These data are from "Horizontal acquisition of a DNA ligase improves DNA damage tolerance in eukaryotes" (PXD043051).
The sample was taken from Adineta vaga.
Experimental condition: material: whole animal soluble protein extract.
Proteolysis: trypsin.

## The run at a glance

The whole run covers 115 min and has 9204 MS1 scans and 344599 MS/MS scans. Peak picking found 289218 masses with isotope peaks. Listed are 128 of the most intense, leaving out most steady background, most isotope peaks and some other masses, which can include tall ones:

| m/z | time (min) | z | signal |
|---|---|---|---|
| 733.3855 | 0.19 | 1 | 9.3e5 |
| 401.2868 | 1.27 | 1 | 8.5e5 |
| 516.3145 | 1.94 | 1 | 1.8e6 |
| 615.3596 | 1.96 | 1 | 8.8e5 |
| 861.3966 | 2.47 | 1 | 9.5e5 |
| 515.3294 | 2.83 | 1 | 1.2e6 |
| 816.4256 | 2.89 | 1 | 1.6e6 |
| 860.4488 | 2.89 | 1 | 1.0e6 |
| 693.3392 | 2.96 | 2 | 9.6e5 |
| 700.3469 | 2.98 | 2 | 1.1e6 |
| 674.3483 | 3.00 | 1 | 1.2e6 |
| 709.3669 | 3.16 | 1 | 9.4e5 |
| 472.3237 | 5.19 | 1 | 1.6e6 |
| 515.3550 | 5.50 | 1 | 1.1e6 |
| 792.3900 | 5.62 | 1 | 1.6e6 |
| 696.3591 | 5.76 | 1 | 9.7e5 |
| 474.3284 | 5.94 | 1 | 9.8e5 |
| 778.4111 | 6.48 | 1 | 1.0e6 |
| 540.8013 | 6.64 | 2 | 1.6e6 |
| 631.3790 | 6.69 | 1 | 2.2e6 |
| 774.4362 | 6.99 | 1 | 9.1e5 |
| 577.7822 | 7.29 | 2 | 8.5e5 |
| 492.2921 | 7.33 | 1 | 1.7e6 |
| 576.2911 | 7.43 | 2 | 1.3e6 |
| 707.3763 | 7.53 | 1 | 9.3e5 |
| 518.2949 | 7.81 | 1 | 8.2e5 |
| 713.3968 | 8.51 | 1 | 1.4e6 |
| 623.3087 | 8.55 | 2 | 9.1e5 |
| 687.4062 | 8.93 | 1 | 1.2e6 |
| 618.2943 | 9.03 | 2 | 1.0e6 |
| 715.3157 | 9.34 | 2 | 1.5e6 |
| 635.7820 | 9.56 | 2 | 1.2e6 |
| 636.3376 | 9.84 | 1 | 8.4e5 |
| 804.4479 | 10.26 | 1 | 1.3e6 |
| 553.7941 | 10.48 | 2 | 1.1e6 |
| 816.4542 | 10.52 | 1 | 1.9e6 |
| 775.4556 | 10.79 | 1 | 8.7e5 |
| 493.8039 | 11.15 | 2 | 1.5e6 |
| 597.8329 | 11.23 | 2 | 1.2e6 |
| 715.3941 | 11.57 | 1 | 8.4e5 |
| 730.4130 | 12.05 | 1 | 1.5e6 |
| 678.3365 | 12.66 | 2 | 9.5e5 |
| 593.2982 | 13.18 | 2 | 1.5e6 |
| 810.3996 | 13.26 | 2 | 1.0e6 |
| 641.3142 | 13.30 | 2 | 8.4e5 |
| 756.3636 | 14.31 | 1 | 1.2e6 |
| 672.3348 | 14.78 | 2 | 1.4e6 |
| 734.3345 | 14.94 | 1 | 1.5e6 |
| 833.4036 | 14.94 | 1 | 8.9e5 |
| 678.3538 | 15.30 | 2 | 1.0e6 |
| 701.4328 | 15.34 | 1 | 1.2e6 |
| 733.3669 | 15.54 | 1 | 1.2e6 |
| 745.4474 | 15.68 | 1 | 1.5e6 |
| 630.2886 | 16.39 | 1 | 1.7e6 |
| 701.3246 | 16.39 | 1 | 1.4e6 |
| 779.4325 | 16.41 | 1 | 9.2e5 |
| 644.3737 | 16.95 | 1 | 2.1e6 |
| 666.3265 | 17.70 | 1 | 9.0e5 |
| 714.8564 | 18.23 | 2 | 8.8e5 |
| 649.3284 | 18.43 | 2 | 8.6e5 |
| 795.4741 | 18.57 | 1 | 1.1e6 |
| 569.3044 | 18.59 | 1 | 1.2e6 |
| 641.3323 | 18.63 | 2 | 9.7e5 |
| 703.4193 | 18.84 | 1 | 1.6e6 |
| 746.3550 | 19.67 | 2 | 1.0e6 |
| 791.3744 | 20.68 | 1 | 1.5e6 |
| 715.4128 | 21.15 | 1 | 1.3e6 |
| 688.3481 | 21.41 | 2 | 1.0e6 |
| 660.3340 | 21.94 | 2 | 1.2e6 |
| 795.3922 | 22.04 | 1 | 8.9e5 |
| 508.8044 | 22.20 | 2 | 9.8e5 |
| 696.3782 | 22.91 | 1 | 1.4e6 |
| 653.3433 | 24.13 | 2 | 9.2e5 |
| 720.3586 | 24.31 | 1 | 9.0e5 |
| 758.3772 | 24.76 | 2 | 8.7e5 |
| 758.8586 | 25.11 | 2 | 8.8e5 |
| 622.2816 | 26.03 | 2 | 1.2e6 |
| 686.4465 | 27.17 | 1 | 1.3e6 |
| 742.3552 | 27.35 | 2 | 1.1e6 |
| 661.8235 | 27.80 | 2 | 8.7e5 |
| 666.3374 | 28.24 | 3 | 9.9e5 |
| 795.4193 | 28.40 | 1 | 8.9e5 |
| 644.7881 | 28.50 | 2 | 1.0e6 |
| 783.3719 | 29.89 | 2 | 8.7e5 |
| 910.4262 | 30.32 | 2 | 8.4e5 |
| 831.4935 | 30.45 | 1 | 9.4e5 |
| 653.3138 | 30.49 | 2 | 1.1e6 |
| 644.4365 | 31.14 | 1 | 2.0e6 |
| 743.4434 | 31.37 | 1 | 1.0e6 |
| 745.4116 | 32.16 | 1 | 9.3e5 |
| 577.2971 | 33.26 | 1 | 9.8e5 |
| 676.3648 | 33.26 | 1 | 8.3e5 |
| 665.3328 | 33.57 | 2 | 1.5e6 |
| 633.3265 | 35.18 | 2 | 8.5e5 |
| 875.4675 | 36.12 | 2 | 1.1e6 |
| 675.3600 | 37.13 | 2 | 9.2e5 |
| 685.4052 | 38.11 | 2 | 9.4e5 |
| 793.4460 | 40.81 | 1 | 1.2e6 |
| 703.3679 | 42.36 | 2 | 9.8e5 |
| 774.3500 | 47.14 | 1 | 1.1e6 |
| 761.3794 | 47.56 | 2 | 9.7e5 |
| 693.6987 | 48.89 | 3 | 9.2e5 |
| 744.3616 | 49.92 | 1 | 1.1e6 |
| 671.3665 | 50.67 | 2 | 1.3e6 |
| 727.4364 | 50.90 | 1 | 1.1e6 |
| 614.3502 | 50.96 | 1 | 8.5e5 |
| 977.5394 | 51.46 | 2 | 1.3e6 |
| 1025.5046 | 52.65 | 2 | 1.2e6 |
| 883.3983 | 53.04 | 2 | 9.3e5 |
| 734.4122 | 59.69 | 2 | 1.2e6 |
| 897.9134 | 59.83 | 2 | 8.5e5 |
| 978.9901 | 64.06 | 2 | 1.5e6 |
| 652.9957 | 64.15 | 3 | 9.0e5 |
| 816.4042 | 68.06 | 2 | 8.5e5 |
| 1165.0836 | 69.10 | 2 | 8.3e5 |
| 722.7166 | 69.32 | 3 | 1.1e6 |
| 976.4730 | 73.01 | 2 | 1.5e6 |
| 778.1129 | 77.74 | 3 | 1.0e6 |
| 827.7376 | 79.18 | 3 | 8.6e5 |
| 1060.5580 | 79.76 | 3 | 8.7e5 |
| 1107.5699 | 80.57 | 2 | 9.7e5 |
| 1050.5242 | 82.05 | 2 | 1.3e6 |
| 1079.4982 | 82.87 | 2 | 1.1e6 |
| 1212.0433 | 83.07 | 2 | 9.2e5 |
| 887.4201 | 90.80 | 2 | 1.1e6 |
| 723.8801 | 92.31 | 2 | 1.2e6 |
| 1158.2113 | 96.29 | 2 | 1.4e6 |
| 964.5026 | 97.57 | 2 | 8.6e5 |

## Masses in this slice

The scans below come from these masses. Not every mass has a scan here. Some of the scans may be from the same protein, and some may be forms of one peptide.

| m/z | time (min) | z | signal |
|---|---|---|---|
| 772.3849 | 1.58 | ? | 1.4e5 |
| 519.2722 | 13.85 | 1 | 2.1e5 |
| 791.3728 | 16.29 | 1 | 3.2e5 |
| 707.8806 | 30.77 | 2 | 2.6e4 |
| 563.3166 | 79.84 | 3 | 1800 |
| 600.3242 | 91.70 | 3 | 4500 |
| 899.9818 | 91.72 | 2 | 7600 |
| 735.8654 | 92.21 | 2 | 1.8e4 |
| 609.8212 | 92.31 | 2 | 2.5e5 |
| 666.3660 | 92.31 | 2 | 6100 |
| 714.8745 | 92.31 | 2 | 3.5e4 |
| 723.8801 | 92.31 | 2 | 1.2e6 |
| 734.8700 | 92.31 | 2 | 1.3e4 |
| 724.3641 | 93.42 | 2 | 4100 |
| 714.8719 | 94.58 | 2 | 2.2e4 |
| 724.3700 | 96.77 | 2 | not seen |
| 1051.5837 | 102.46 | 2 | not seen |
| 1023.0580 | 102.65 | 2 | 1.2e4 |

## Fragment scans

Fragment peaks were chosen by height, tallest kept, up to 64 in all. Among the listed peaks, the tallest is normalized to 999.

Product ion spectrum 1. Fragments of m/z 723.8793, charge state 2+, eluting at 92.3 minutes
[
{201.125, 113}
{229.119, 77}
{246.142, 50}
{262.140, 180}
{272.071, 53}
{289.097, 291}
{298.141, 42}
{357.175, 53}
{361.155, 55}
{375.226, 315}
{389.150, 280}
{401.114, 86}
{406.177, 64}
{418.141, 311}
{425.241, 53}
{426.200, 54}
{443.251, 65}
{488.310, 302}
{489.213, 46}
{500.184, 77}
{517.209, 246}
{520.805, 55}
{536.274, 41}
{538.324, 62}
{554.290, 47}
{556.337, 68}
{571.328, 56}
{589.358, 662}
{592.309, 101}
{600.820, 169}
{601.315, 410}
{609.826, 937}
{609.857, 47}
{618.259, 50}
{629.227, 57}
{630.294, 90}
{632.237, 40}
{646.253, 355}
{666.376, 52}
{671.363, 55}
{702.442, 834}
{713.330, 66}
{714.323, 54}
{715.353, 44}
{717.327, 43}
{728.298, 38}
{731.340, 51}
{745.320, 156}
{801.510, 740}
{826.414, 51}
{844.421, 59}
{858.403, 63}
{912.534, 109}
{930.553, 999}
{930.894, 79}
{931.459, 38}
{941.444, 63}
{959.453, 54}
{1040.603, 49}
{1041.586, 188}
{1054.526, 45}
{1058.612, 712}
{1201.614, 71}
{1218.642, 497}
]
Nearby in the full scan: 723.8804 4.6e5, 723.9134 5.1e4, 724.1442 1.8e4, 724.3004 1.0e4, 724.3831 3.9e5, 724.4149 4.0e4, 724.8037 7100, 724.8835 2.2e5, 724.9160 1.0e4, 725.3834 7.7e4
Peak assignments:
| m/z | ion |
|---|---|
| 201.125 | a2 |
| 229.119 | b2 |
| 262.140 | y2 |
| 289.097 | int C(cam)Q |
| 357.175 | int QEV |
| 361.155 | a3 |
| 375.226 | y3 |
| 389.150 | b3 |
| 418.141 | int C(cam)QE |
| 443.251 | int EVLT |
| 488.310 | y4 |
| 489.213 | a4 |
| 500.184 | b4-17 |
| 517.209 | b4 |
| 520.805 | y9-18^2+ |
| 589.358 | y5 |
| 600.820 | y10-18^2+ |
| 601.315 | y10-17^2+ |
| 609.826 | y10^2+ |
| 618.259 | a5 |
| 629.227 | b5-17 |
| 646.253 | b5 |
| 702.442 | y6 |
| 717.327 | a6 |
| 728.298 | b6-17 |
| 745.320 | b6 |
| 801.510 | y7 |
| 858.403 | b7 |
| 930.553 | y8 |
| 931.459 | a8 |
| 941.444 | b8-18 |
| 959.453 | b8 |
| 1040.603 | y9-18 |
| 1041.586 | y9-17 |
| 1054.526 | b9-18 |
| 1058.612 | y9 |
| 1201.614 | y10-17 |
| 1218.642 | y10 |
Putative IDs:
1. DIC(cam)QEVLTLLDK	almost certain
Protein: 14-3-3 domain-containing protein (BJG266_LOCUS13624, A0A814XEX3, Adineta steineri)

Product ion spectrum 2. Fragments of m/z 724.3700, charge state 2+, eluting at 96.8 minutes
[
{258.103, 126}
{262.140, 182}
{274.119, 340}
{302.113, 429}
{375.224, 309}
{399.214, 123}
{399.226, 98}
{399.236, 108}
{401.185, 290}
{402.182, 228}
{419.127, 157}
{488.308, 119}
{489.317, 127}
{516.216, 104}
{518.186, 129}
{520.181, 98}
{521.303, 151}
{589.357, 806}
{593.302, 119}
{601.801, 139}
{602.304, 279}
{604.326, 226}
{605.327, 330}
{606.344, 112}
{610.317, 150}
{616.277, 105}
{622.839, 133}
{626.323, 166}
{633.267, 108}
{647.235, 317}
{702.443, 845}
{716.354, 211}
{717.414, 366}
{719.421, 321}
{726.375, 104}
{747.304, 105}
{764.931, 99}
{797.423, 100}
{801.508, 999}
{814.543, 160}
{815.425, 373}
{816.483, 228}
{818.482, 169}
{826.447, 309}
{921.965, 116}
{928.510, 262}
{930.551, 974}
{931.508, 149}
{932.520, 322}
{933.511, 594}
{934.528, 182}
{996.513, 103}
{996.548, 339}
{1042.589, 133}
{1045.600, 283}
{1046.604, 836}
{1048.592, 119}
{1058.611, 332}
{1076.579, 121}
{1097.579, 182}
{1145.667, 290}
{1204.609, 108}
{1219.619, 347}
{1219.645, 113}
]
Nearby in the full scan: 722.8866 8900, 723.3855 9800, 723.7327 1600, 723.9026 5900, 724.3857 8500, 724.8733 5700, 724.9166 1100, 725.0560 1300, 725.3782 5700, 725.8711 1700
Compared with scan 1, this peptide measures about 0.98 Da heavier. Recurring here: that scan's y2, y3, y4, y5, y6, y7 and y8. Shifted by that mass, divided by the ion's charge: that scan's b4 to 518.186, b5 to 647.235, y10 to 1219.619, y10^2+ to 610.317.
Peak assignments:
| m/z | ion |
|---|---|
| 262.140 | y2 |
| 375.224 | y3 |
| 419.127 | int C(cam)Q(deam)E |
| 488.308 | y4 |
| 518.186 | b4 |
| 589.357 | y5 |
| 601.801 | y10-17^2+ |
| 610.317 | y10^2+ |
| 647.235 | b5 |
| 702.443 | y6 |
| 801.508 | y7 |
| 930.551 | y8 |
| 1219.619 | y10 |
Putative IDs:
1. DIC(cam)Q(deam)EVLTLLDK	almost certain
Protein: 14-3-3 domain-containing protein (BJG266_LOCUS13624, A0A814XEX3, Adineta steineri)

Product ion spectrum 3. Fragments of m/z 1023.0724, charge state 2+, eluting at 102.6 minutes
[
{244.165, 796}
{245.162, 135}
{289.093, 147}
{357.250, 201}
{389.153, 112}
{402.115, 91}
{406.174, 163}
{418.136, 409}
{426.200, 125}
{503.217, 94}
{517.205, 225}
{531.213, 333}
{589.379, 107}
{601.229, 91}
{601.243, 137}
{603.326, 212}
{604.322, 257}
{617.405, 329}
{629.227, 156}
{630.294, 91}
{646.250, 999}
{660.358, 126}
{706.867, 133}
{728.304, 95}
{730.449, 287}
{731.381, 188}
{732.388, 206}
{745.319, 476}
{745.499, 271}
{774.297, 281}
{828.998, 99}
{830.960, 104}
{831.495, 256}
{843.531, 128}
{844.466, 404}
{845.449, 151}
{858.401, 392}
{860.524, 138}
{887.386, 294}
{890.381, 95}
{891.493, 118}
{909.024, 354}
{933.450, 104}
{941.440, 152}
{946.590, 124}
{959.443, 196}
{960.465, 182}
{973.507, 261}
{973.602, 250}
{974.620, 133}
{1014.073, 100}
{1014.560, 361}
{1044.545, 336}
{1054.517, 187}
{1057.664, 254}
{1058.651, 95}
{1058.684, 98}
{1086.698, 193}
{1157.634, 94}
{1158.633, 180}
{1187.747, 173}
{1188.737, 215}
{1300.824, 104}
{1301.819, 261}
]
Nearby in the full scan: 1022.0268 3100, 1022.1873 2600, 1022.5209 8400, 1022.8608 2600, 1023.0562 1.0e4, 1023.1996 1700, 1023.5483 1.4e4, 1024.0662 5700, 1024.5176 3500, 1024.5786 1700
Against scan 1, the neutral mass is about 598.39 Da heavier. The peaks in common include scan 1's b3, b4, b5, b6, b7 and b8. Moved by the same mass: that scan's y2 to 860.524 (y7 here), y3 to 973.602 (y8 here), y4 to 1086.698 (y9 here), y5 to 1187.747 (y10 here), y6 to 1300.824 (y11 here).
Peak assignments:
| m/z | ion |
|---|---|
| 244.165 | y2 |
| 357.250 | y3 |
| 389.153 | b3 |
| 418.136 | int C(cam)QE |
| 517.205 | b4 |
| 617.405 | y5 |
| 629.227 | b5-17 |
| 646.250 | b5 |
| 728.304 | b6-17 |
| 745.319 | b6 |
| 745.499 | y6 |
| 828.998 | y14^2+ |
| 858.401 | b7 |
| 860.524 | y7 |
| 909.024 | y15^2+ |
| 941.440 | b8-18 |
| 959.443 | b8 |
| 973.602 | y8 |
| 1014.073 | parent-18^2+ |
| 1014.560 | parent-17^2+ |
| 1054.517 | b9-18 |
| 1086.698 | y9 |
| 1187.747 | y10 |
| 1300.824 | y11 |
Putative IDs:
1. DIC(cam)QEVLTLLDKFLIPK	almost certain
Protein: 14-3-3 domain-containing protein (BJG266_LOCUS13624, A0A814XEX3, Adineta steineri)

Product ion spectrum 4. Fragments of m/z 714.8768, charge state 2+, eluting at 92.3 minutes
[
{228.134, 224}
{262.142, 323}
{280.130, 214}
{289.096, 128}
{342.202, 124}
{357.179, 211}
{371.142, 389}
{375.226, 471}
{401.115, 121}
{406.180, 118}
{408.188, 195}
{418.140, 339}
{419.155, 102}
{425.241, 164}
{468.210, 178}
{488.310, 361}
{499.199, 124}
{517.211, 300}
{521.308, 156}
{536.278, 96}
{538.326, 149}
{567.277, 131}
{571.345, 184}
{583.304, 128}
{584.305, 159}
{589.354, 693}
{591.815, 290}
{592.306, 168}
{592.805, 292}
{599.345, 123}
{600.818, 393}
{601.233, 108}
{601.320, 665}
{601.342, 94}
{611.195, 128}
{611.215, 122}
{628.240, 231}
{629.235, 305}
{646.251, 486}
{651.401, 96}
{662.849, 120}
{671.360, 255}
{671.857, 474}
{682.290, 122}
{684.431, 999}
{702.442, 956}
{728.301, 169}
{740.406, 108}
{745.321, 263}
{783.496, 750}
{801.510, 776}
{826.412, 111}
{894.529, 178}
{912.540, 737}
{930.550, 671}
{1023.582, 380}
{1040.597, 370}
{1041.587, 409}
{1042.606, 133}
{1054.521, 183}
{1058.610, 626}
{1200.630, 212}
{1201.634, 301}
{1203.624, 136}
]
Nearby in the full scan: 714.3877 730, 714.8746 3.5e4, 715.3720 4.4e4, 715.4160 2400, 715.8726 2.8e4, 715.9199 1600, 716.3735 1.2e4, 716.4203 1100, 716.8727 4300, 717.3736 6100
Relative to scan 1, the neutral mass is about 18.00 Da lighter. The peaks in common include scan 1's b4, b5, b6, y2, y3 and y4. Shifted by that mass: that scan's y5 to 571.345, y6 to 684.431, y7 to 783.496, y8 to 912.540, y9 to 1040.597.
Peak assignments:
| m/z | ion |
|---|---|
| 262.142 | y2 |
| 289.096 | int C(cam)Q |
| 342.202 | int EVL |
| 357.179 | int QEV |
| 371.142 | b3-18 |
| 375.226 | y3 |
| 418.140 | int C(cam)QE |
| 425.241 | int EVLT(-h2o) |
| 488.310 | y4 |
| 499.199 | b4-18 |
| 517.211 | b4 |
| 571.345 | y5 |
| 591.815 | y10-18^2+ |
| 592.306 | y10-17^2+ |
| 600.818 | y10^2+ |
| 628.240 | b5-18 |
| 646.251 | b5 |
| 684.431 | y6 |
| 728.301 | b6-17 |
| 745.321 | b6 |
| 783.496 | y7 |
| 894.529 | y8-18 |
| 912.540 | y8 |
| 1023.582 | y9-17 |
| 1040.597 | y9 |
| 1054.521 | b9 |
| 1200.630 | y10 |
| 1201.634 | y10 iso1 |
Putative IDs:
1. DIC(cam)QEVLT(-h2o)LLDK	more likely than not
Protein: 14-3-3 domain-containing protein (BJG266_LOCUS13624, A0A814XEX3, Adineta steineri), if the peptide is right

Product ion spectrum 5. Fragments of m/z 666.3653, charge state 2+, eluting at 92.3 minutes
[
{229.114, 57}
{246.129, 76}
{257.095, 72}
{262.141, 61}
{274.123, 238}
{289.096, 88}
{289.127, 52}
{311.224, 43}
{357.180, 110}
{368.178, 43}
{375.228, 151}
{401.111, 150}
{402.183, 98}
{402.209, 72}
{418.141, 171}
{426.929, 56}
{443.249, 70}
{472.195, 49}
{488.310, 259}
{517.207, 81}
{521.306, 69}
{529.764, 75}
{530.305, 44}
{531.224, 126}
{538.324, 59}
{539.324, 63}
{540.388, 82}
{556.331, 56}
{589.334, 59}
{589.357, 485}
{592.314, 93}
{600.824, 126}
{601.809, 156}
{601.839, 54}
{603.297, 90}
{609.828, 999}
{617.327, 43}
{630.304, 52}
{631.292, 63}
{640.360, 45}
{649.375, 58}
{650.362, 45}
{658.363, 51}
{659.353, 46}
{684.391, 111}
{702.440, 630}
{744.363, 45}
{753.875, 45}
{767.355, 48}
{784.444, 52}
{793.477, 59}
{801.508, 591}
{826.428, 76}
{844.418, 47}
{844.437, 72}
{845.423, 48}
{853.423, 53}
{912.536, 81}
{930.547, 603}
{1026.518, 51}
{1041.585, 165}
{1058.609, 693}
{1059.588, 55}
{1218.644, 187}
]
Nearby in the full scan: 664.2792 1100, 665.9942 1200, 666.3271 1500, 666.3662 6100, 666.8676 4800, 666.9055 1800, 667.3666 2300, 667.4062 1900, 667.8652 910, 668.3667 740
Against scan 1, the neutral mass is about 115.03 Da lighter. The two peak together, so the shorter may have broken off the longer in the ion source. Shared peaks include that scan's y4, y5, y6, y7, y8, y9, y10 and y10^2+. Shifted by that mass: scan 1's b3 to 274.123 (b2 here), b4 to 402.183 (b3 here), b5 to 531.224 (b4 here), b6 to 630.304 (b5 here), b8 to 844.418 (b7 here).
Peak assignments:
| m/z | ion |
|---|---|
| 246.129 | a2 |
| 262.141 | y2 |
| 274.123 | b2 |
| 289.096 | int C(cam)Q |
| 357.180 | int QEV |
| 375.228 | y3 |
| 402.183 | b3 |
| 418.141 | int C(cam)QE |
| 443.249 | int EVLT |
| 488.310 | y4 |
| 517.207 | int C(cam)QEV |
| 531.224 | b4 |
| 589.357 | y5 |
| 600.824 | y10-18^2+ |
| 609.828 | y10^2+ |
| 630.304 | b5 |
| 702.440 | y6 |
| 801.508 | y7 |
| 826.428 | b7-18 |
| 844.418 | b7 |
| 845.423 | b7 iso1 |
| 912.536 | y8-18 |
| 930.547 | y8 |
| 1041.585 | y9-17 |
| 1058.609 | y9 |
| 1218.644 | y10 |
Putative IDs:
1. IC(cam)QEVLTLLDK	almost certain
Protein: 14-3-3 domain-containing protein (BJG266_LOCUS13624, A0A814XEX3, Adineta steineri)

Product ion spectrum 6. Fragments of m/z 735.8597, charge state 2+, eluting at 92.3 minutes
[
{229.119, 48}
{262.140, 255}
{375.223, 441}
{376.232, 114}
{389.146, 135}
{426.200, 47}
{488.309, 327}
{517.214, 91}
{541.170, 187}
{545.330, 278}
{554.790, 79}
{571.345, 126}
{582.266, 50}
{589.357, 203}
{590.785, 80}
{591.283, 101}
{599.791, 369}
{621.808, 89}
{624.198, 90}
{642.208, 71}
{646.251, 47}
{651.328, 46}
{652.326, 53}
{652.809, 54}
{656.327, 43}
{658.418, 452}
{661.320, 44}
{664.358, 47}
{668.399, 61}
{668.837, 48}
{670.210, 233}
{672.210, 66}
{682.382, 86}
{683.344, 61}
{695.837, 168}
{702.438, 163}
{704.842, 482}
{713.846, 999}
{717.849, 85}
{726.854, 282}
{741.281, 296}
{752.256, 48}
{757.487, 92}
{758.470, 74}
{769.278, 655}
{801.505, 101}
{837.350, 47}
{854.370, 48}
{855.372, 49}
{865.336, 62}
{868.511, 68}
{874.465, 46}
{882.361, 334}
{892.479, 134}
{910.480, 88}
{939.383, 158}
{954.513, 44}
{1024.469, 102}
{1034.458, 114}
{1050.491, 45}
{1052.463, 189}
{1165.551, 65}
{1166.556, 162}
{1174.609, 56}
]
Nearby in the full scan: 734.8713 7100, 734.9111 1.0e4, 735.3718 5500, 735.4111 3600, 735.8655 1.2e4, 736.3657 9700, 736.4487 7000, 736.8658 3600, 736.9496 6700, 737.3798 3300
Compared with scan 1, the neutral mass is about 23.96 Da heavier. Recurring here: that scan's b3, b4, y2, y3, y4, y5, y6 and y7. Shifted by that mass, divided by the ion's charge: scan 1's b5 to 670.210, b6 to 769.278, b7 to 882.361, y8 to 954.513, y10^2+ to 621.808.
Peak assignments:
| m/z | ion |
|---|---|
| 229.119 | b2 |
| 262.140 | y2 |
| 375.223 | y3 |
| 389.146 | b3 |
| 488.309 | y4 |
| 517.214 | b4 |
| 541.170 | int C(cam)QE(al)V |
| 571.345 | y5-18 |
| 589.357 | y5 |
| 621.808 | y10^2+ |
| 670.210 | b5 |
| 702.438 | y6 |
| 726.854 | parent-18^2+ |
| 741.281 | a6 |
| 752.256 | b6-17 |
| 769.278 | b6 |
| 801.505 | y7 |
| 854.370 | a7 |
| 855.372 | a7 iso1 |
| 865.336 | b7-17 |
| 882.361 | b7 |
| 954.513 | y8 |
Putative IDs:
1. DIC(cam)QEVLTLLDK with an aluminium ion in place of three protons (+23.958 Da) (unlocalised)	highly likely
Protein: 14-3-3 domain-containing protein (BJG266_LOCUS13624, A0A814XEX3, Adineta steineri)

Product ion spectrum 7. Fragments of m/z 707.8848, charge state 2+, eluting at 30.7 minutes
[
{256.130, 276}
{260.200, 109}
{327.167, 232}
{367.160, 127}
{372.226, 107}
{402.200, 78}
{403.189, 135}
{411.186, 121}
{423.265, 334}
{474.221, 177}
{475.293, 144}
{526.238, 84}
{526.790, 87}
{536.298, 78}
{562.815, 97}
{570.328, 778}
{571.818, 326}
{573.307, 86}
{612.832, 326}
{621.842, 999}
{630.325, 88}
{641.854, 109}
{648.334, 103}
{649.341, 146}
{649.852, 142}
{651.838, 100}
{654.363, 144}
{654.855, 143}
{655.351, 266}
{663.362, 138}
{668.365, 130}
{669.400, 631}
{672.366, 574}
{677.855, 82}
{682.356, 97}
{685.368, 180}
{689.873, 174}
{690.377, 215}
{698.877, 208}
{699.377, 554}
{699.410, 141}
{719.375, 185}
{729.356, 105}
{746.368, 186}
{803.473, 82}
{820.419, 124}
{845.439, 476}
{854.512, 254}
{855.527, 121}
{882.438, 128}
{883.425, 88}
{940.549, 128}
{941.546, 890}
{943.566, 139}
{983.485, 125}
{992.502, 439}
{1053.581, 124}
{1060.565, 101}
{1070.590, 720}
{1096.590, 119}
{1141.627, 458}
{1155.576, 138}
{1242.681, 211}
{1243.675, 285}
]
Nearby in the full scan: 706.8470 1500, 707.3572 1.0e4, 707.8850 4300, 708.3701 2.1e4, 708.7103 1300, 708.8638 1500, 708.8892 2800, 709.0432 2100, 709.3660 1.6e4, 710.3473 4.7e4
Peak assignments:
| m/z | ion |
|---|---|
| 256.130 | b3-18 |
| 260.200 | y2 |
| 327.167 | b4-18 |
| 372.226 | int SK(cam)V |
| 402.200 | int ESK(cam) |
| 423.265 | y3 |
| 474.221 | b5 |
| 526.790 | y8-18^2+ |
| 570.328 | y4 |
| 612.832 | y10-18^2+ |
| 621.842 | y10^2+ |
| 663.362 | y11-18^2+ |
| 669.400 | y5 |
| 672.366 | y11^2+ |
| 698.877 | parent-18^2+ |
| 699.377 | parent-17^2+ |
| 746.368 | b7 |
| 845.439 | b8 |
| 854.512 | y6 |
| 941.546 | y7 |
| 992.502 | b9 |
| 1053.581 | y8-17 |
| 1070.590 | y8 |
| 1141.627 | y9 |
| 1155.576 | b10 |
| 1242.681 | y10 |
| 1243.675 | y10 iso1 |
Putative IDs:
1. ATTAESK(cam)VFYLK	highly likely
Protein: 14-3-3 domain-containing protein (BJG266_LOCUS13624, A0A814XEX3, Adineta steineri)

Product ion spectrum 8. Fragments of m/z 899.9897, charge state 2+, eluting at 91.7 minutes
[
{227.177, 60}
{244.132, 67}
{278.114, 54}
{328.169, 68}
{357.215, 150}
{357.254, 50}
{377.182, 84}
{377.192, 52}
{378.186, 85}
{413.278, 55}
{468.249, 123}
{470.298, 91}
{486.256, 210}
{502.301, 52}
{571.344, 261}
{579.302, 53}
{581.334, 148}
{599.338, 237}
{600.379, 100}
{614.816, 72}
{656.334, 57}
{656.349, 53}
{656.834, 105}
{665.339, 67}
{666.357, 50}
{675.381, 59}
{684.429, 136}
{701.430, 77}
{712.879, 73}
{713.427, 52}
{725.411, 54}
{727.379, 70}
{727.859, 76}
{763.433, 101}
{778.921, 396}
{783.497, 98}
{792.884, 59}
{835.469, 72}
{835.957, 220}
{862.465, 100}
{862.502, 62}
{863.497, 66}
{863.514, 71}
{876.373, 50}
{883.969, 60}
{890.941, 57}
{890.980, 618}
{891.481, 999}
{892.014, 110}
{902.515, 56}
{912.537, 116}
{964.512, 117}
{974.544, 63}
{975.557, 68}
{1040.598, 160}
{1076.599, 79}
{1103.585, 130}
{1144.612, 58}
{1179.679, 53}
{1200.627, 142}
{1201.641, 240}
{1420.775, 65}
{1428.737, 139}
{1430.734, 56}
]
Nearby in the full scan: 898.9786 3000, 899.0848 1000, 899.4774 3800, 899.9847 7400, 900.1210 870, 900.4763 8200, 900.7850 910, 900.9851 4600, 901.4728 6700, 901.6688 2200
Peak assignments:
| m/z | ion |
|---|---|
| 227.177 | int LL |
| 244.132 | y2 |
| 357.215 | y3 |
| 468.249 | b4-18 |
| 470.298 | y4 |
| 486.256 | b4 |
| 571.344 | y5 |
| 581.334 | b5-18 |
| 599.338 | b5 |
| 614.816 | b10^2+ |
| 656.334 | b11-18^2+ |
| 665.339 | b11^2+ |
| 684.429 | y6 |
| 712.879 | b12-18^2+ |
| 778.921 | y13^2+ |
| 783.497 | y7 |
| 835.469 | y14^2+ |
| 890.980 | parent-18^2+ |
| 891.481 | parent-18^2+ iso1 |
| 912.537 | y8 |
| 1040.598 | y9 |
| 1200.627 | y10 |
| 1428.737 | y12 |
Putative IDs:
1. ELKDIC(cam)QEVLTLLD(-h2o)K	highly likely
Protein: 14-3-3 domain-containing protein (BJG266_LOCUS13624, A0A814XEX3, Adineta steineri)

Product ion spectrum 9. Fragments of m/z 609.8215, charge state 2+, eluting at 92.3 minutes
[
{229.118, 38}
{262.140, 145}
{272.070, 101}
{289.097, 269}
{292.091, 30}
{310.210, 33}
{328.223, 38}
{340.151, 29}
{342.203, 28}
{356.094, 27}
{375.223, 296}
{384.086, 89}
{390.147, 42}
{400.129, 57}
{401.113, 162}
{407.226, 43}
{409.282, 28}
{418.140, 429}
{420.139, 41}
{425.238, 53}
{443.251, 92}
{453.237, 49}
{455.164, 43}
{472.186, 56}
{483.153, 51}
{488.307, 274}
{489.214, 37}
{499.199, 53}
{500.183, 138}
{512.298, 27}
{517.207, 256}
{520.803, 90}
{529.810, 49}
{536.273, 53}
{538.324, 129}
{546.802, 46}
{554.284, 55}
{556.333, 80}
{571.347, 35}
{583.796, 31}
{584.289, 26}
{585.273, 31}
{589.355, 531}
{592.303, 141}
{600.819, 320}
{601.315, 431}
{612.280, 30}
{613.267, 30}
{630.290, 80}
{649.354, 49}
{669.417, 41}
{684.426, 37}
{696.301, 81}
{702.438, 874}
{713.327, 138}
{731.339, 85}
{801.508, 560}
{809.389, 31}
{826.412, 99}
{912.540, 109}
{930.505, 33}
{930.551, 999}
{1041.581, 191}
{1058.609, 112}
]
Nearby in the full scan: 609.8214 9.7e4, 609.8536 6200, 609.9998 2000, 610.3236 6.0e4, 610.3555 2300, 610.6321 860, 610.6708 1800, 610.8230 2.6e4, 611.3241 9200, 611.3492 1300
Against scan 5, this peptide measures about 113.09 Da lighter. The two peak together, so the shorter may have broken off the longer in the ion source. Recurring here: that scan's y2, y3, y4, y5, y6, y7, y8 and y9. Moved by the same mass: scan 5's b3 to 289.097 (b2 here), b4 to 418.140 (b3 here), b5 to 517.207 (b4 here), b7 to 731.339 (b6 here).
Peak assignments:
| m/z | ion |
|---|---|
| 229.118 | int EV |
| 262.140 | y2 |
| 272.070 | b2-17 |
| 289.097 | b2 |
| 328.223 | int LTL |
| 342.203 | int EVL |
| 375.223 | y3 |
| 390.147 | a3 |
| 400.129 | b3-18 |
| 401.113 | b3-17 |
| 418.140 | b3 |
| 443.251 | int EVLT |
| 488.307 | y4 |
| 489.214 | a4 |
| 499.199 | b4-18 |
| 500.183 | b4-17 |
| 517.207 | b4 |
| 520.803 | y9-18^2+ |
| 529.810 | y9^2+ |
| 571.347 | y5-18 |
| 589.355 | y5 |
| 600.819 | parent-18^2+ |
| 601.315 | parent-17^2+ |
| 612.280 | b5-18 |
| 613.267 | b5-17 |
| 630.290 | b5 |
| 684.426 | y6-18 |
| 702.438 | y6 |
| 713.327 | b6-18 |
| 731.339 | b6 |
| 801.508 | y7 |
| 826.412 | b7-18 |
| 912.540 | y8-18 |
| 930.551 | y8 |
| 1041.581 | y9-17 |
| 1058.609 | y9 |
Putative IDs:
1. C(cam)QEVLTLLDK	almost certain
Protein: 14-3-3 domain-containing protein (BJG266_LOCUS13624, A0A814XEX3, Adineta steineri)

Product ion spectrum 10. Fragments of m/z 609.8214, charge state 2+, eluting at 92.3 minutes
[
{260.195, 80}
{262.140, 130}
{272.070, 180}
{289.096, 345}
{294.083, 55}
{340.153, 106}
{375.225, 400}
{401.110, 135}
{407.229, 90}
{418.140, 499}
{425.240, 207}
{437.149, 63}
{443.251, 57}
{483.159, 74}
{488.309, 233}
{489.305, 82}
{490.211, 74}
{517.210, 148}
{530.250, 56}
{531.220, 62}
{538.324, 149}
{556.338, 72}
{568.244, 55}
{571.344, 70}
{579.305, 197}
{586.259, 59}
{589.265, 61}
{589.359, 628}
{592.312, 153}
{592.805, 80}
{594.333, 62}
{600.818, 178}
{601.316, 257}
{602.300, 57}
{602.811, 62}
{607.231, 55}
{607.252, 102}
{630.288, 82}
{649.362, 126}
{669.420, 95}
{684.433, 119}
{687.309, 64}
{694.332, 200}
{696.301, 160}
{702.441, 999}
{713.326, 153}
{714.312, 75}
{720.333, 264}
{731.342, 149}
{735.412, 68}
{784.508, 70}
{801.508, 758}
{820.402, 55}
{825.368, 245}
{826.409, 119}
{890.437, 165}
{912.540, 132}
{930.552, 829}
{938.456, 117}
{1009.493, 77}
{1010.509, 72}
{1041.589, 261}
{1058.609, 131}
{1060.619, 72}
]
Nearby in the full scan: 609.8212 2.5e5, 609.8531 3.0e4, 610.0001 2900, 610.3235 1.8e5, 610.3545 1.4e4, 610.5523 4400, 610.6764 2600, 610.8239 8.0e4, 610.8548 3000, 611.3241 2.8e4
Same precursor as scan 9 and at about the same time. Shared peaks include scan 9's y2, y3, y4, y5, y6, y7, y8 and y9.
Peak assignments:
| m/z | ion |
|---|---|
| 262.140 | y2 |
| 272.070 | b2-17 |
| 289.096 | b2 |
| 375.225 | y3 |
| 401.110 | b3-17 |
| 418.140 | b3 |
| 443.251 | int EVLT |
| 488.309 | y4 |
| 517.210 | b4 |
| 571.344 | y5-18 |
| 589.359 | y5 |
| 600.818 | parent-18^2+ |
| 601.316 | parent-17^2+ |
| 602.300 | a5 |
| 630.288 | b5 |
| 684.433 | y6-18 |
| 702.441 | y6 |
| 713.326 | b6-18 |
| 714.312 | b6-17 |
| 731.342 | b6 |
| 801.508 | y7 |
| 826.409 | b7-18 |
| 912.540 | y8-18 |
| 930.552 | y8 |
| 1041.589 | y9-17 |
| 1058.609 | y9 |
Putative IDs:
1. C(cam)QEVLTLLDK	almost certain
Protein: 14-3-3 domain-containing protein (BJG266_LOCUS13624, A0A814XEX3, Adineta steineri)

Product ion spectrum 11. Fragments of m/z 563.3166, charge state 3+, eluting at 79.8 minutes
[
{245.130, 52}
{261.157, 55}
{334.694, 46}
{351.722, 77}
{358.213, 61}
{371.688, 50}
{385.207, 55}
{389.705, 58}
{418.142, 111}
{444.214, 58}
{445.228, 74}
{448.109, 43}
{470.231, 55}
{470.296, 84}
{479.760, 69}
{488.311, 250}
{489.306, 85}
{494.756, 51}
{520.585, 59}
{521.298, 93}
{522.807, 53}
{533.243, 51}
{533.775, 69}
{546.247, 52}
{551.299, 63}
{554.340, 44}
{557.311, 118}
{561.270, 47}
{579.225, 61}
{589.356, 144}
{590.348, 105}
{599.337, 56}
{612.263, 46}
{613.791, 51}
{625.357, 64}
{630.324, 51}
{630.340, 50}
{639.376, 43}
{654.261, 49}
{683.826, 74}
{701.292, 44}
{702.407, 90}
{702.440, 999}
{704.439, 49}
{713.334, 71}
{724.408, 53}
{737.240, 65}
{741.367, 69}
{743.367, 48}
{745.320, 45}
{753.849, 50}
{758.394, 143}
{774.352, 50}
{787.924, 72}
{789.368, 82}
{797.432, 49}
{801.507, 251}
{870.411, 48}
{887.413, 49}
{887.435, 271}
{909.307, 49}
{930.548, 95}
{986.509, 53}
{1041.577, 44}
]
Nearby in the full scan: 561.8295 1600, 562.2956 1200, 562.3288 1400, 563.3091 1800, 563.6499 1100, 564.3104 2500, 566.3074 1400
Compared with scan 1, this peptide measures about 241.18 Da heavier. The peaks in common include that scan's y4, y5, y6, y7 and y8. Moved by the same mass: that scan's b2 to 470.296 (b4 here), b3 to 630.324 (b5 here), b4 to 758.394 (b6 here), b5 to 887.435 (b7 here), b6 to 986.509 (b8 here).
Peak assignments:
| m/z | ion |
|---|---|
| 351.722 | y6^2+ |
| 418.142 | int C(cam)QE |
| 444.214 | b7^2+ |
| 470.296 | b4 |
| 488.311 | y4 |
| 521.298 | y9-17^2+ |
| 557.311 | parent-18^3+ |
| 589.356 | y5 |
| 630.324 | b5 |
| 702.440 | y6 |
| 741.367 | b6-17 |
| 758.394 | b6 |
| 787.924 | y13^2+ |
| 801.507 | y7 |
| 870.411 | b7-17 |
| 887.435 | b7 |
| 930.548 | y8 |
| 986.509 | b8 |
| 1041.577 | y9-17 |
Putative IDs:
1. LKDIC(cam)QEVLTLLDK	almost certain
Protein: 14-3-3 domain-containing protein (BJG266_LOCUS13624, A0A814XEX3, Adineta steineri)

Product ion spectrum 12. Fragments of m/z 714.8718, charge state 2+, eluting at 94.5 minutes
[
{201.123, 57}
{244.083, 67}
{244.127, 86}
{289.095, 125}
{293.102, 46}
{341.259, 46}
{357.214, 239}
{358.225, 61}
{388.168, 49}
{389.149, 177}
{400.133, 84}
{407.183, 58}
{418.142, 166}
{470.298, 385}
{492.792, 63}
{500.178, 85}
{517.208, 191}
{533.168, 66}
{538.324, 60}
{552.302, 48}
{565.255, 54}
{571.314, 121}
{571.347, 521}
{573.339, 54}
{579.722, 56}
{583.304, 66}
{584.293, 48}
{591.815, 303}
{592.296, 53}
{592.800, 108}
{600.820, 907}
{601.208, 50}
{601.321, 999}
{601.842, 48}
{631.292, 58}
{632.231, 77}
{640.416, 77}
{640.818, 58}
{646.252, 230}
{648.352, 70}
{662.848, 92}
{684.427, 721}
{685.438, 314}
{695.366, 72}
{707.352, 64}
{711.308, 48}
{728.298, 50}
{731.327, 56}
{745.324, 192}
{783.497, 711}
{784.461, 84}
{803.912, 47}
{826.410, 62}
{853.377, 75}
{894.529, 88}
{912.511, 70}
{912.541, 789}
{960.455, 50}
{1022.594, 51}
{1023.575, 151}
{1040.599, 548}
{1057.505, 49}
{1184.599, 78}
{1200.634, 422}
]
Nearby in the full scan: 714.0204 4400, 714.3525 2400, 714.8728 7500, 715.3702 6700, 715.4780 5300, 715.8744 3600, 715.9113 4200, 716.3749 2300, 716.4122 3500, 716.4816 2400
Relative to scan 1, the neutral mass is about 18.01 Da lighter. The peaks in common include scan 1's b3, b4, b5 and b6. Moved by the same mass: that scan's y2 to 244.127, y3 to 357.214, y4 to 470.298, y5 to 571.347, y6 to 684.427.
Peak assignments:
| m/z | ion |
|---|---|
| 201.123 | a2 |
| 244.127 | y2 |
| 289.095 | int C(cam)Q |
| 357.214 | y3 |
| 389.149 | b3 |
| 418.142 | int C(cam)QE |
| 470.298 | y4 |
| 500.178 | b4-17 |
| 517.208 | b4 |
| 571.347 | y5 |
| 591.815 | y10-18^2+ |
| 600.820 | y10^2+ |
| 601.321 | y10^2+ iso1 |
| 646.252 | b5 |
| 648.352 | y11-18^2+ |
| 684.427 | y6 |
| 728.298 | b6-17 |
| 745.324 | b6 |
| 783.497 | y7 |
| 894.529 | y8-18 |
| 912.541 | y8 |
| 1022.594 | y9-18 |
| 1023.575 | y9-17 |
| 1040.599 | y9 |
| 1200.634 | y10 |
Putative IDs:
1. DIC(cam)QEVLTLLD(-h2o)K	highly likely
Protein: 14-3-3 domain-containing protein (BJG266_LOCUS13624, A0A814XEX3, Adineta steineri)

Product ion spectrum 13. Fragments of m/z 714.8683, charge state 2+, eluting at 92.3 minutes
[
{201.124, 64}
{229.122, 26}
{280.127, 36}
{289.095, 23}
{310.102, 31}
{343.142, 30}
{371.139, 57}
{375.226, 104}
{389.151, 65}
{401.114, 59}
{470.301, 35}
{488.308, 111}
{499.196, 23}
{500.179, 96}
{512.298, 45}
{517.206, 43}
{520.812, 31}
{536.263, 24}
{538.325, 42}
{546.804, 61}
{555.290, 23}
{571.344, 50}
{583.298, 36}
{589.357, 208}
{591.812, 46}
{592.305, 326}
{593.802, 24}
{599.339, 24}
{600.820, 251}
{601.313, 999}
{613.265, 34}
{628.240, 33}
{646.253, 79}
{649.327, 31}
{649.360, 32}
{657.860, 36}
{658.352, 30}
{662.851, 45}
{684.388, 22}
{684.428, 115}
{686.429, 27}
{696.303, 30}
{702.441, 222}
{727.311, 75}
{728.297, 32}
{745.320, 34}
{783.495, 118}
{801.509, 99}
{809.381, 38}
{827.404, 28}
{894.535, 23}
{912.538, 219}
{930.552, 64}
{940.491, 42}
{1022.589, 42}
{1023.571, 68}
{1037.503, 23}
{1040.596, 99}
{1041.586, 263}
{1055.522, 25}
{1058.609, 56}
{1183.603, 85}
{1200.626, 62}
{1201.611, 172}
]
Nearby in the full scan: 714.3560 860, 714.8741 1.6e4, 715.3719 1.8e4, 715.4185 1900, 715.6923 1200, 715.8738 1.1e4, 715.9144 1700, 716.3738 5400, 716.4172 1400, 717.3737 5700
The same precursor as scan 12, but 2 min earlier. A modification may sit on another residue here, which would move the fragments between the two sites. Shared peaks include scan 12's b6, y5, y6, y7, y8, y9, y10 and y10^2+.
Peak assignments:
| m/z | ion |
|---|---|
| 201.124 | a2 |
| 229.122 | b2 |
| 289.095 | int C(cam)Q |
| 371.139 | b3-18 |
| 375.226 | y3 |
| 389.151 | b3 |
| 470.301 | y4-18 |
| 488.308 | y4 |
| 499.196 | b4-18 |
| 500.179 | b4-17 |
| 512.298 | y9-17^2+ |
| 517.206 | b4 |
| 520.812 | y9^2+ |
| 571.344 | y5 |
| 591.812 | y10-18^2+ |
| 592.305 | y10-17^2+ |
| 600.820 | y10^2+ |
| 628.240 | b5-18 |
| 646.253 | b5 |
| 684.428 | y6 |
| 727.311 | b6-18 |
| 728.297 | b6-17 |
| 745.320 | b6 |
| 783.495 | y7 |
| 894.535 | y8-18 |
| 912.538 | y8 |
| 1022.589 | y9-18 |
| 1023.571 | y9-17 |
| 1037.503 | b9-17 |
| 1040.596 | y9 |
| 1183.603 | y10-17 |
| 1200.626 | y10 |
Putative IDs:
1. DIC(cam)QEVLT(-h2o)LLDK	about even
2. DIC(cam)QE(-h2o)VLTLLDK	less likely
Protein: 14-3-3 domain-containing protein (BJG266_LOCUS13624, A0A814XEX3, Adineta steineri), if the peptide is right

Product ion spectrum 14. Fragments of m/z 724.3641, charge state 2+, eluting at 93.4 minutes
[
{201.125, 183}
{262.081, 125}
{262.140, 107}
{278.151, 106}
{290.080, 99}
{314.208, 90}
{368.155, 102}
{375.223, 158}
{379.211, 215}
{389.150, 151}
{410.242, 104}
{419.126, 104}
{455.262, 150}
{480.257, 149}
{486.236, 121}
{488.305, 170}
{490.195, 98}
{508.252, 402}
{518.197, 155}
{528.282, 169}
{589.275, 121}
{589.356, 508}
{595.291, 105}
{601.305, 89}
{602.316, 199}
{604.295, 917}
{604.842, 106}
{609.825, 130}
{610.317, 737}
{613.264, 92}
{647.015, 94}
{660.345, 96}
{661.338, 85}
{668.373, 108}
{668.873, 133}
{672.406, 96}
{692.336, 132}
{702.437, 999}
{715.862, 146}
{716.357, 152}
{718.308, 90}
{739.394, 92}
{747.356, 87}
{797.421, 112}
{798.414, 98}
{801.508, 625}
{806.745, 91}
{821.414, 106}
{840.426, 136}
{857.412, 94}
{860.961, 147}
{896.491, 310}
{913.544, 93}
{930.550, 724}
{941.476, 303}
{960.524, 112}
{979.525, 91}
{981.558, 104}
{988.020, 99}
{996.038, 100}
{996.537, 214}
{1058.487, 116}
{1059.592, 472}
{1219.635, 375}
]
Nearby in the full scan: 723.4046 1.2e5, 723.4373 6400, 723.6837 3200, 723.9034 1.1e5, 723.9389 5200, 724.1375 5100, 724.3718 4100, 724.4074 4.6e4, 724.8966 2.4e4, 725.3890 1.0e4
The same precursor as scan 2, but 3 min earlier. Recurring here: scan 2's y3, y4, y5, y6, y7, y8, y10 and y10^2+.
Peak assignments:
| m/z | ion |
|---|---|
| 201.125 | a2 |
| 262.140 | y2 |
| 290.080 | int C(cam)Q(deam) |
| 314.208 | int VLT |
| 375.223 | y3 |
| 389.150 | b3 |
| 419.126 | int C(cam)Q(deam)E |
| 488.305 | y4 |
| 490.195 | a4 |
| 518.197 | b4 |
| 589.356 | y5 |
| 601.305 | y10-18^2+ |
| 610.317 | y10^2+ |
| 702.437 | y6 |
| 715.862 | parent-17^2+ |
| 716.357 | parent-17^2+ iso1 |
| 801.508 | y7 |
| 930.550 | y8 |
| 1059.592 | y9 |
| 1219.635 | y10 |
Putative IDs:
1. DIC(cam)Q(deam)EVLTLLDK	highly likely
Protein: 14-3-3 domain-containing protein (BJG266_LOCUS13624, A0A814XEX3, Adineta steineri)

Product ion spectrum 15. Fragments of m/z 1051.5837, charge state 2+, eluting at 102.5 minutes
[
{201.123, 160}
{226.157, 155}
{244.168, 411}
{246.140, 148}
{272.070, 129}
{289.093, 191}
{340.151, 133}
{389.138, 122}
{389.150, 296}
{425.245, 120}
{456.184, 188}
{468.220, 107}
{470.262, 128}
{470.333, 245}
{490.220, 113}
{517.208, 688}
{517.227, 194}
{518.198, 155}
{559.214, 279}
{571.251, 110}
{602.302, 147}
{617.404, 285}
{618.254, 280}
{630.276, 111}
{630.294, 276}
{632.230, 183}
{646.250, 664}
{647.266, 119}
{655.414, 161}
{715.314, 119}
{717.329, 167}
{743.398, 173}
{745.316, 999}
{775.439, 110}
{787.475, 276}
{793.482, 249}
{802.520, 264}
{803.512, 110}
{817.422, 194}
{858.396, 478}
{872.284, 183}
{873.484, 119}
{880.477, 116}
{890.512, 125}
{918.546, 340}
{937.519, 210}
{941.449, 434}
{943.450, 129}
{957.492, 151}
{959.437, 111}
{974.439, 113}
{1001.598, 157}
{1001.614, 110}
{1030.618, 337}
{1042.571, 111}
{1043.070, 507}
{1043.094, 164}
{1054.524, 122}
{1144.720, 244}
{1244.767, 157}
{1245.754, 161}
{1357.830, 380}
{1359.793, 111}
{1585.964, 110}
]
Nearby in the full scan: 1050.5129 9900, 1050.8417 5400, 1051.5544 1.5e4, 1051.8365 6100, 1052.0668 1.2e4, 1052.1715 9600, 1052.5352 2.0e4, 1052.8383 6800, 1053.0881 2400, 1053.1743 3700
Relative to scan 3, the neutral mass is about 57.02 Da heavier. Recurring here: scan 3's b3, b4, b5, b6, b7, b8, y2 and y5. Moved by the same mass, divided by the ion's charge: that scan's y6 to 802.520, y8 to 1030.618, y10 to 1244.767, y11 to 1357.830, y15^2+ to 937.519.
Peak assignments:
| m/z | ion |
|---|---|
| 201.123 | a2 |
| 226.157 | y2-18 |
| 244.168 | y2 |
| 389.150 | b3 |
| 470.262 | int QEVL |
| 470.333 | y4 |
| 517.208 | b4 |
| 617.404 | y5 |
| 618.254 | a5 |
| 646.250 | b5 |
| 743.398 | b12^2+ |
| 745.316 | b6 |
| 793.482 | y13^2+ |
| 802.520 | y6 |
| 858.396 | b7 |
| 937.519 | y15^2+ |
| 941.449 | b8-18 |
| 959.437 | b8 |
| 1030.618 | y8 |
| 1042.571 | parent-18^2+ |
| 1043.070 | parent-17^2+ |
| 1054.524 | b9-18 |
| 1244.767 | y10 |
| 1357.830 | y11 |
| 1585.964 | y13 |
Putative IDs:
1. DIC(cam)QEVLTLLDK(cam)FLIPK	more likely than not
Protein: 14-3-3 domain-containing protein (BJG266_LOCUS13624, A0A814XEX3, Adineta steineri), if the peptide is right

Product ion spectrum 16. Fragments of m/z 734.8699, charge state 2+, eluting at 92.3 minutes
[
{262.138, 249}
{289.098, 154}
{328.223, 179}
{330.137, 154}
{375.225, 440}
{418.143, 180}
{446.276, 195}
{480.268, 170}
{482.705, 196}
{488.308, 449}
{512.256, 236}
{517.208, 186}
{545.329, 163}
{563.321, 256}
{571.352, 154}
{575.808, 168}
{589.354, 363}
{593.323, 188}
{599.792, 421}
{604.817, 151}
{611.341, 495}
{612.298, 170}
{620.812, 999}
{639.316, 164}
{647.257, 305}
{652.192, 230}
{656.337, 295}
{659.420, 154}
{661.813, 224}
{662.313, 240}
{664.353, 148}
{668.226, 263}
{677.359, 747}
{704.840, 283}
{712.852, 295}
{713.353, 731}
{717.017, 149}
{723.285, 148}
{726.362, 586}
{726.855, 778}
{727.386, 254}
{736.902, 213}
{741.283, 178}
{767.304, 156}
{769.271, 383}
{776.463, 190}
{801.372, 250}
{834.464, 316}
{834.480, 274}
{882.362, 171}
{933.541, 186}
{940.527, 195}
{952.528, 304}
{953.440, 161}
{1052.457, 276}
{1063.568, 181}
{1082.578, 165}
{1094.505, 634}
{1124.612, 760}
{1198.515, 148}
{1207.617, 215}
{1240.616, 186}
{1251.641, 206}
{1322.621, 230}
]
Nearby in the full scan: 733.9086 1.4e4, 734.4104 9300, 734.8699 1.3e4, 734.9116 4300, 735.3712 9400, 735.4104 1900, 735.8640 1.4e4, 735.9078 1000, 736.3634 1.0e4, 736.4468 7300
Against scan 1, the neutral mass is about 21.98 Da heavier. Recurring here: scan 1's b4, y2, y3, y4 and y5. Shifted by that mass, divided by the ion's charge: that scan's b5 to 668.226, b6 to 767.304, y8 to 952.528, y10 to 1240.616, y10^2+ to 620.812.
Peak assignments:
| m/z | ion |
|---|---|
| 262.138 | y2 |
| 328.223 | int LTL |
| 375.225 | y3 |
| 488.308 | y4 |
| 517.208 | b4 |
| 571.352 | y5-18 |
| 589.354 | y5 |
| 612.298 | y10-17^2+ |
| 620.812 | y10^2+ |
| 668.226 | b5 |
| 677.359 | y11^2+ |
| 726.362 | parent-17^2+ |
| 767.304 | b6 |
| 952.528 | y8 |
| 1063.568 | y9-17 |
| 1094.505 | b9 |
| 1207.617 | b10 |
| 1240.616 | y10 |
| 1322.621 | b11 |
Putative IDs:
1. DIC(cam)QEVLTLLDK + a sodium ion in place of a proton (+21.982 Da) (site open)	highly likely
Protein: 14-3-3 domain-containing protein (BJG266_LOCUS13624, A0A814XEX3, Adineta steineri)

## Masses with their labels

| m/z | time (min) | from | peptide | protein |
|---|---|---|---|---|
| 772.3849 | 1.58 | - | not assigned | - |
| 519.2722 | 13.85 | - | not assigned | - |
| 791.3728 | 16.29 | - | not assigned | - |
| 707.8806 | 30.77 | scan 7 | ATTAESK(cam)VFYLK | 14-3-3 domain-containing protein (A0A814XEX3) |
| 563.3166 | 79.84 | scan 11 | LKDIC(cam)QEVLTLLDK | 14-3-3 domain-containing protein (A0A814XEX3) |
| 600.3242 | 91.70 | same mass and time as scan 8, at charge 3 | ELKDIC(cam)QEVLTLLD(-h2o)K | 14-3-3 domain-containing protein (A0A814XEX3) |
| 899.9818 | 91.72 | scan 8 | ELKDIC(cam)QEVLTLLD(-h2o)K | 14-3-3 domain-containing protein (A0A814XEX3) |
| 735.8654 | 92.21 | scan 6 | DIC(cam)QEVLTLLDK plus an aluminium ion in place of three protons (+23.958 Da), site not determined | 14-3-3 domain-containing protein (A0A814XEX3) |
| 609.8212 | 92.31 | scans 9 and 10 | C(cam)QEVLTLLDK | 14-3-3 domain-containing protein (A0A814XEX3) |
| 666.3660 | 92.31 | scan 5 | IC(cam)QEVLTLLDK | 14-3-3 domain-containing protein (A0A814XEX3) |
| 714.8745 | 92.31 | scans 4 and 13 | DIC(cam)QEVLT(-h2o)LLDK (uncertain) | 14-3-3 domain-containing protein (A0A814XEX3), if the peptide is right |
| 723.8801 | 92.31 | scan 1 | DIC(cam)QEVLTLLDK | 14-3-3 domain-containing protein (A0A814XEX3) |
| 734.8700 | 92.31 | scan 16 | DIC(cam)QEVLTLLDK, carrying a sodium ion in place of a proton (+21.982 Da) at an undetermined site | 14-3-3 domain-containing protein (A0A814XEX3) |
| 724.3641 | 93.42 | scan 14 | DIC(cam)Q(deam)EVLTLLDK | 14-3-3 domain-containing protein (A0A814XEX3) |
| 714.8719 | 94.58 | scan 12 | DIC(cam)QEVLTLLD(-h2o)K | 14-3-3 domain-containing protein (A0A814XEX3) |
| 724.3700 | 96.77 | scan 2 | DIC(cam)Q(deam)EVLTLLDK | 14-3-3 domain-containing protein (A0A814XEX3) |
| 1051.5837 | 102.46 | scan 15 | DIC(cam)QEVLTLLDK(cam)FLIPK (uncertain) | 14-3-3 domain-containing protein (A0A814XEX3), if the peptide is right |
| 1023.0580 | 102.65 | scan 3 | DIC(cam)QEVLTLLDKFLIPK | 14-3-3 domain-containing protein (A0A814XEX3) |

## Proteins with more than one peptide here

- Scans 1, 2, 3, 5, 6, 7, 8, 9, 10, 11, 12, 14 and 16: 7 peptides of 14-3-3 domain-containing protein (BJG266_LOCUS13624, A0A814XEX3, Adineta steineri). These scans cover residues 90-121 of its 246 residues. Scans 4, 13 and 15 may belong here too.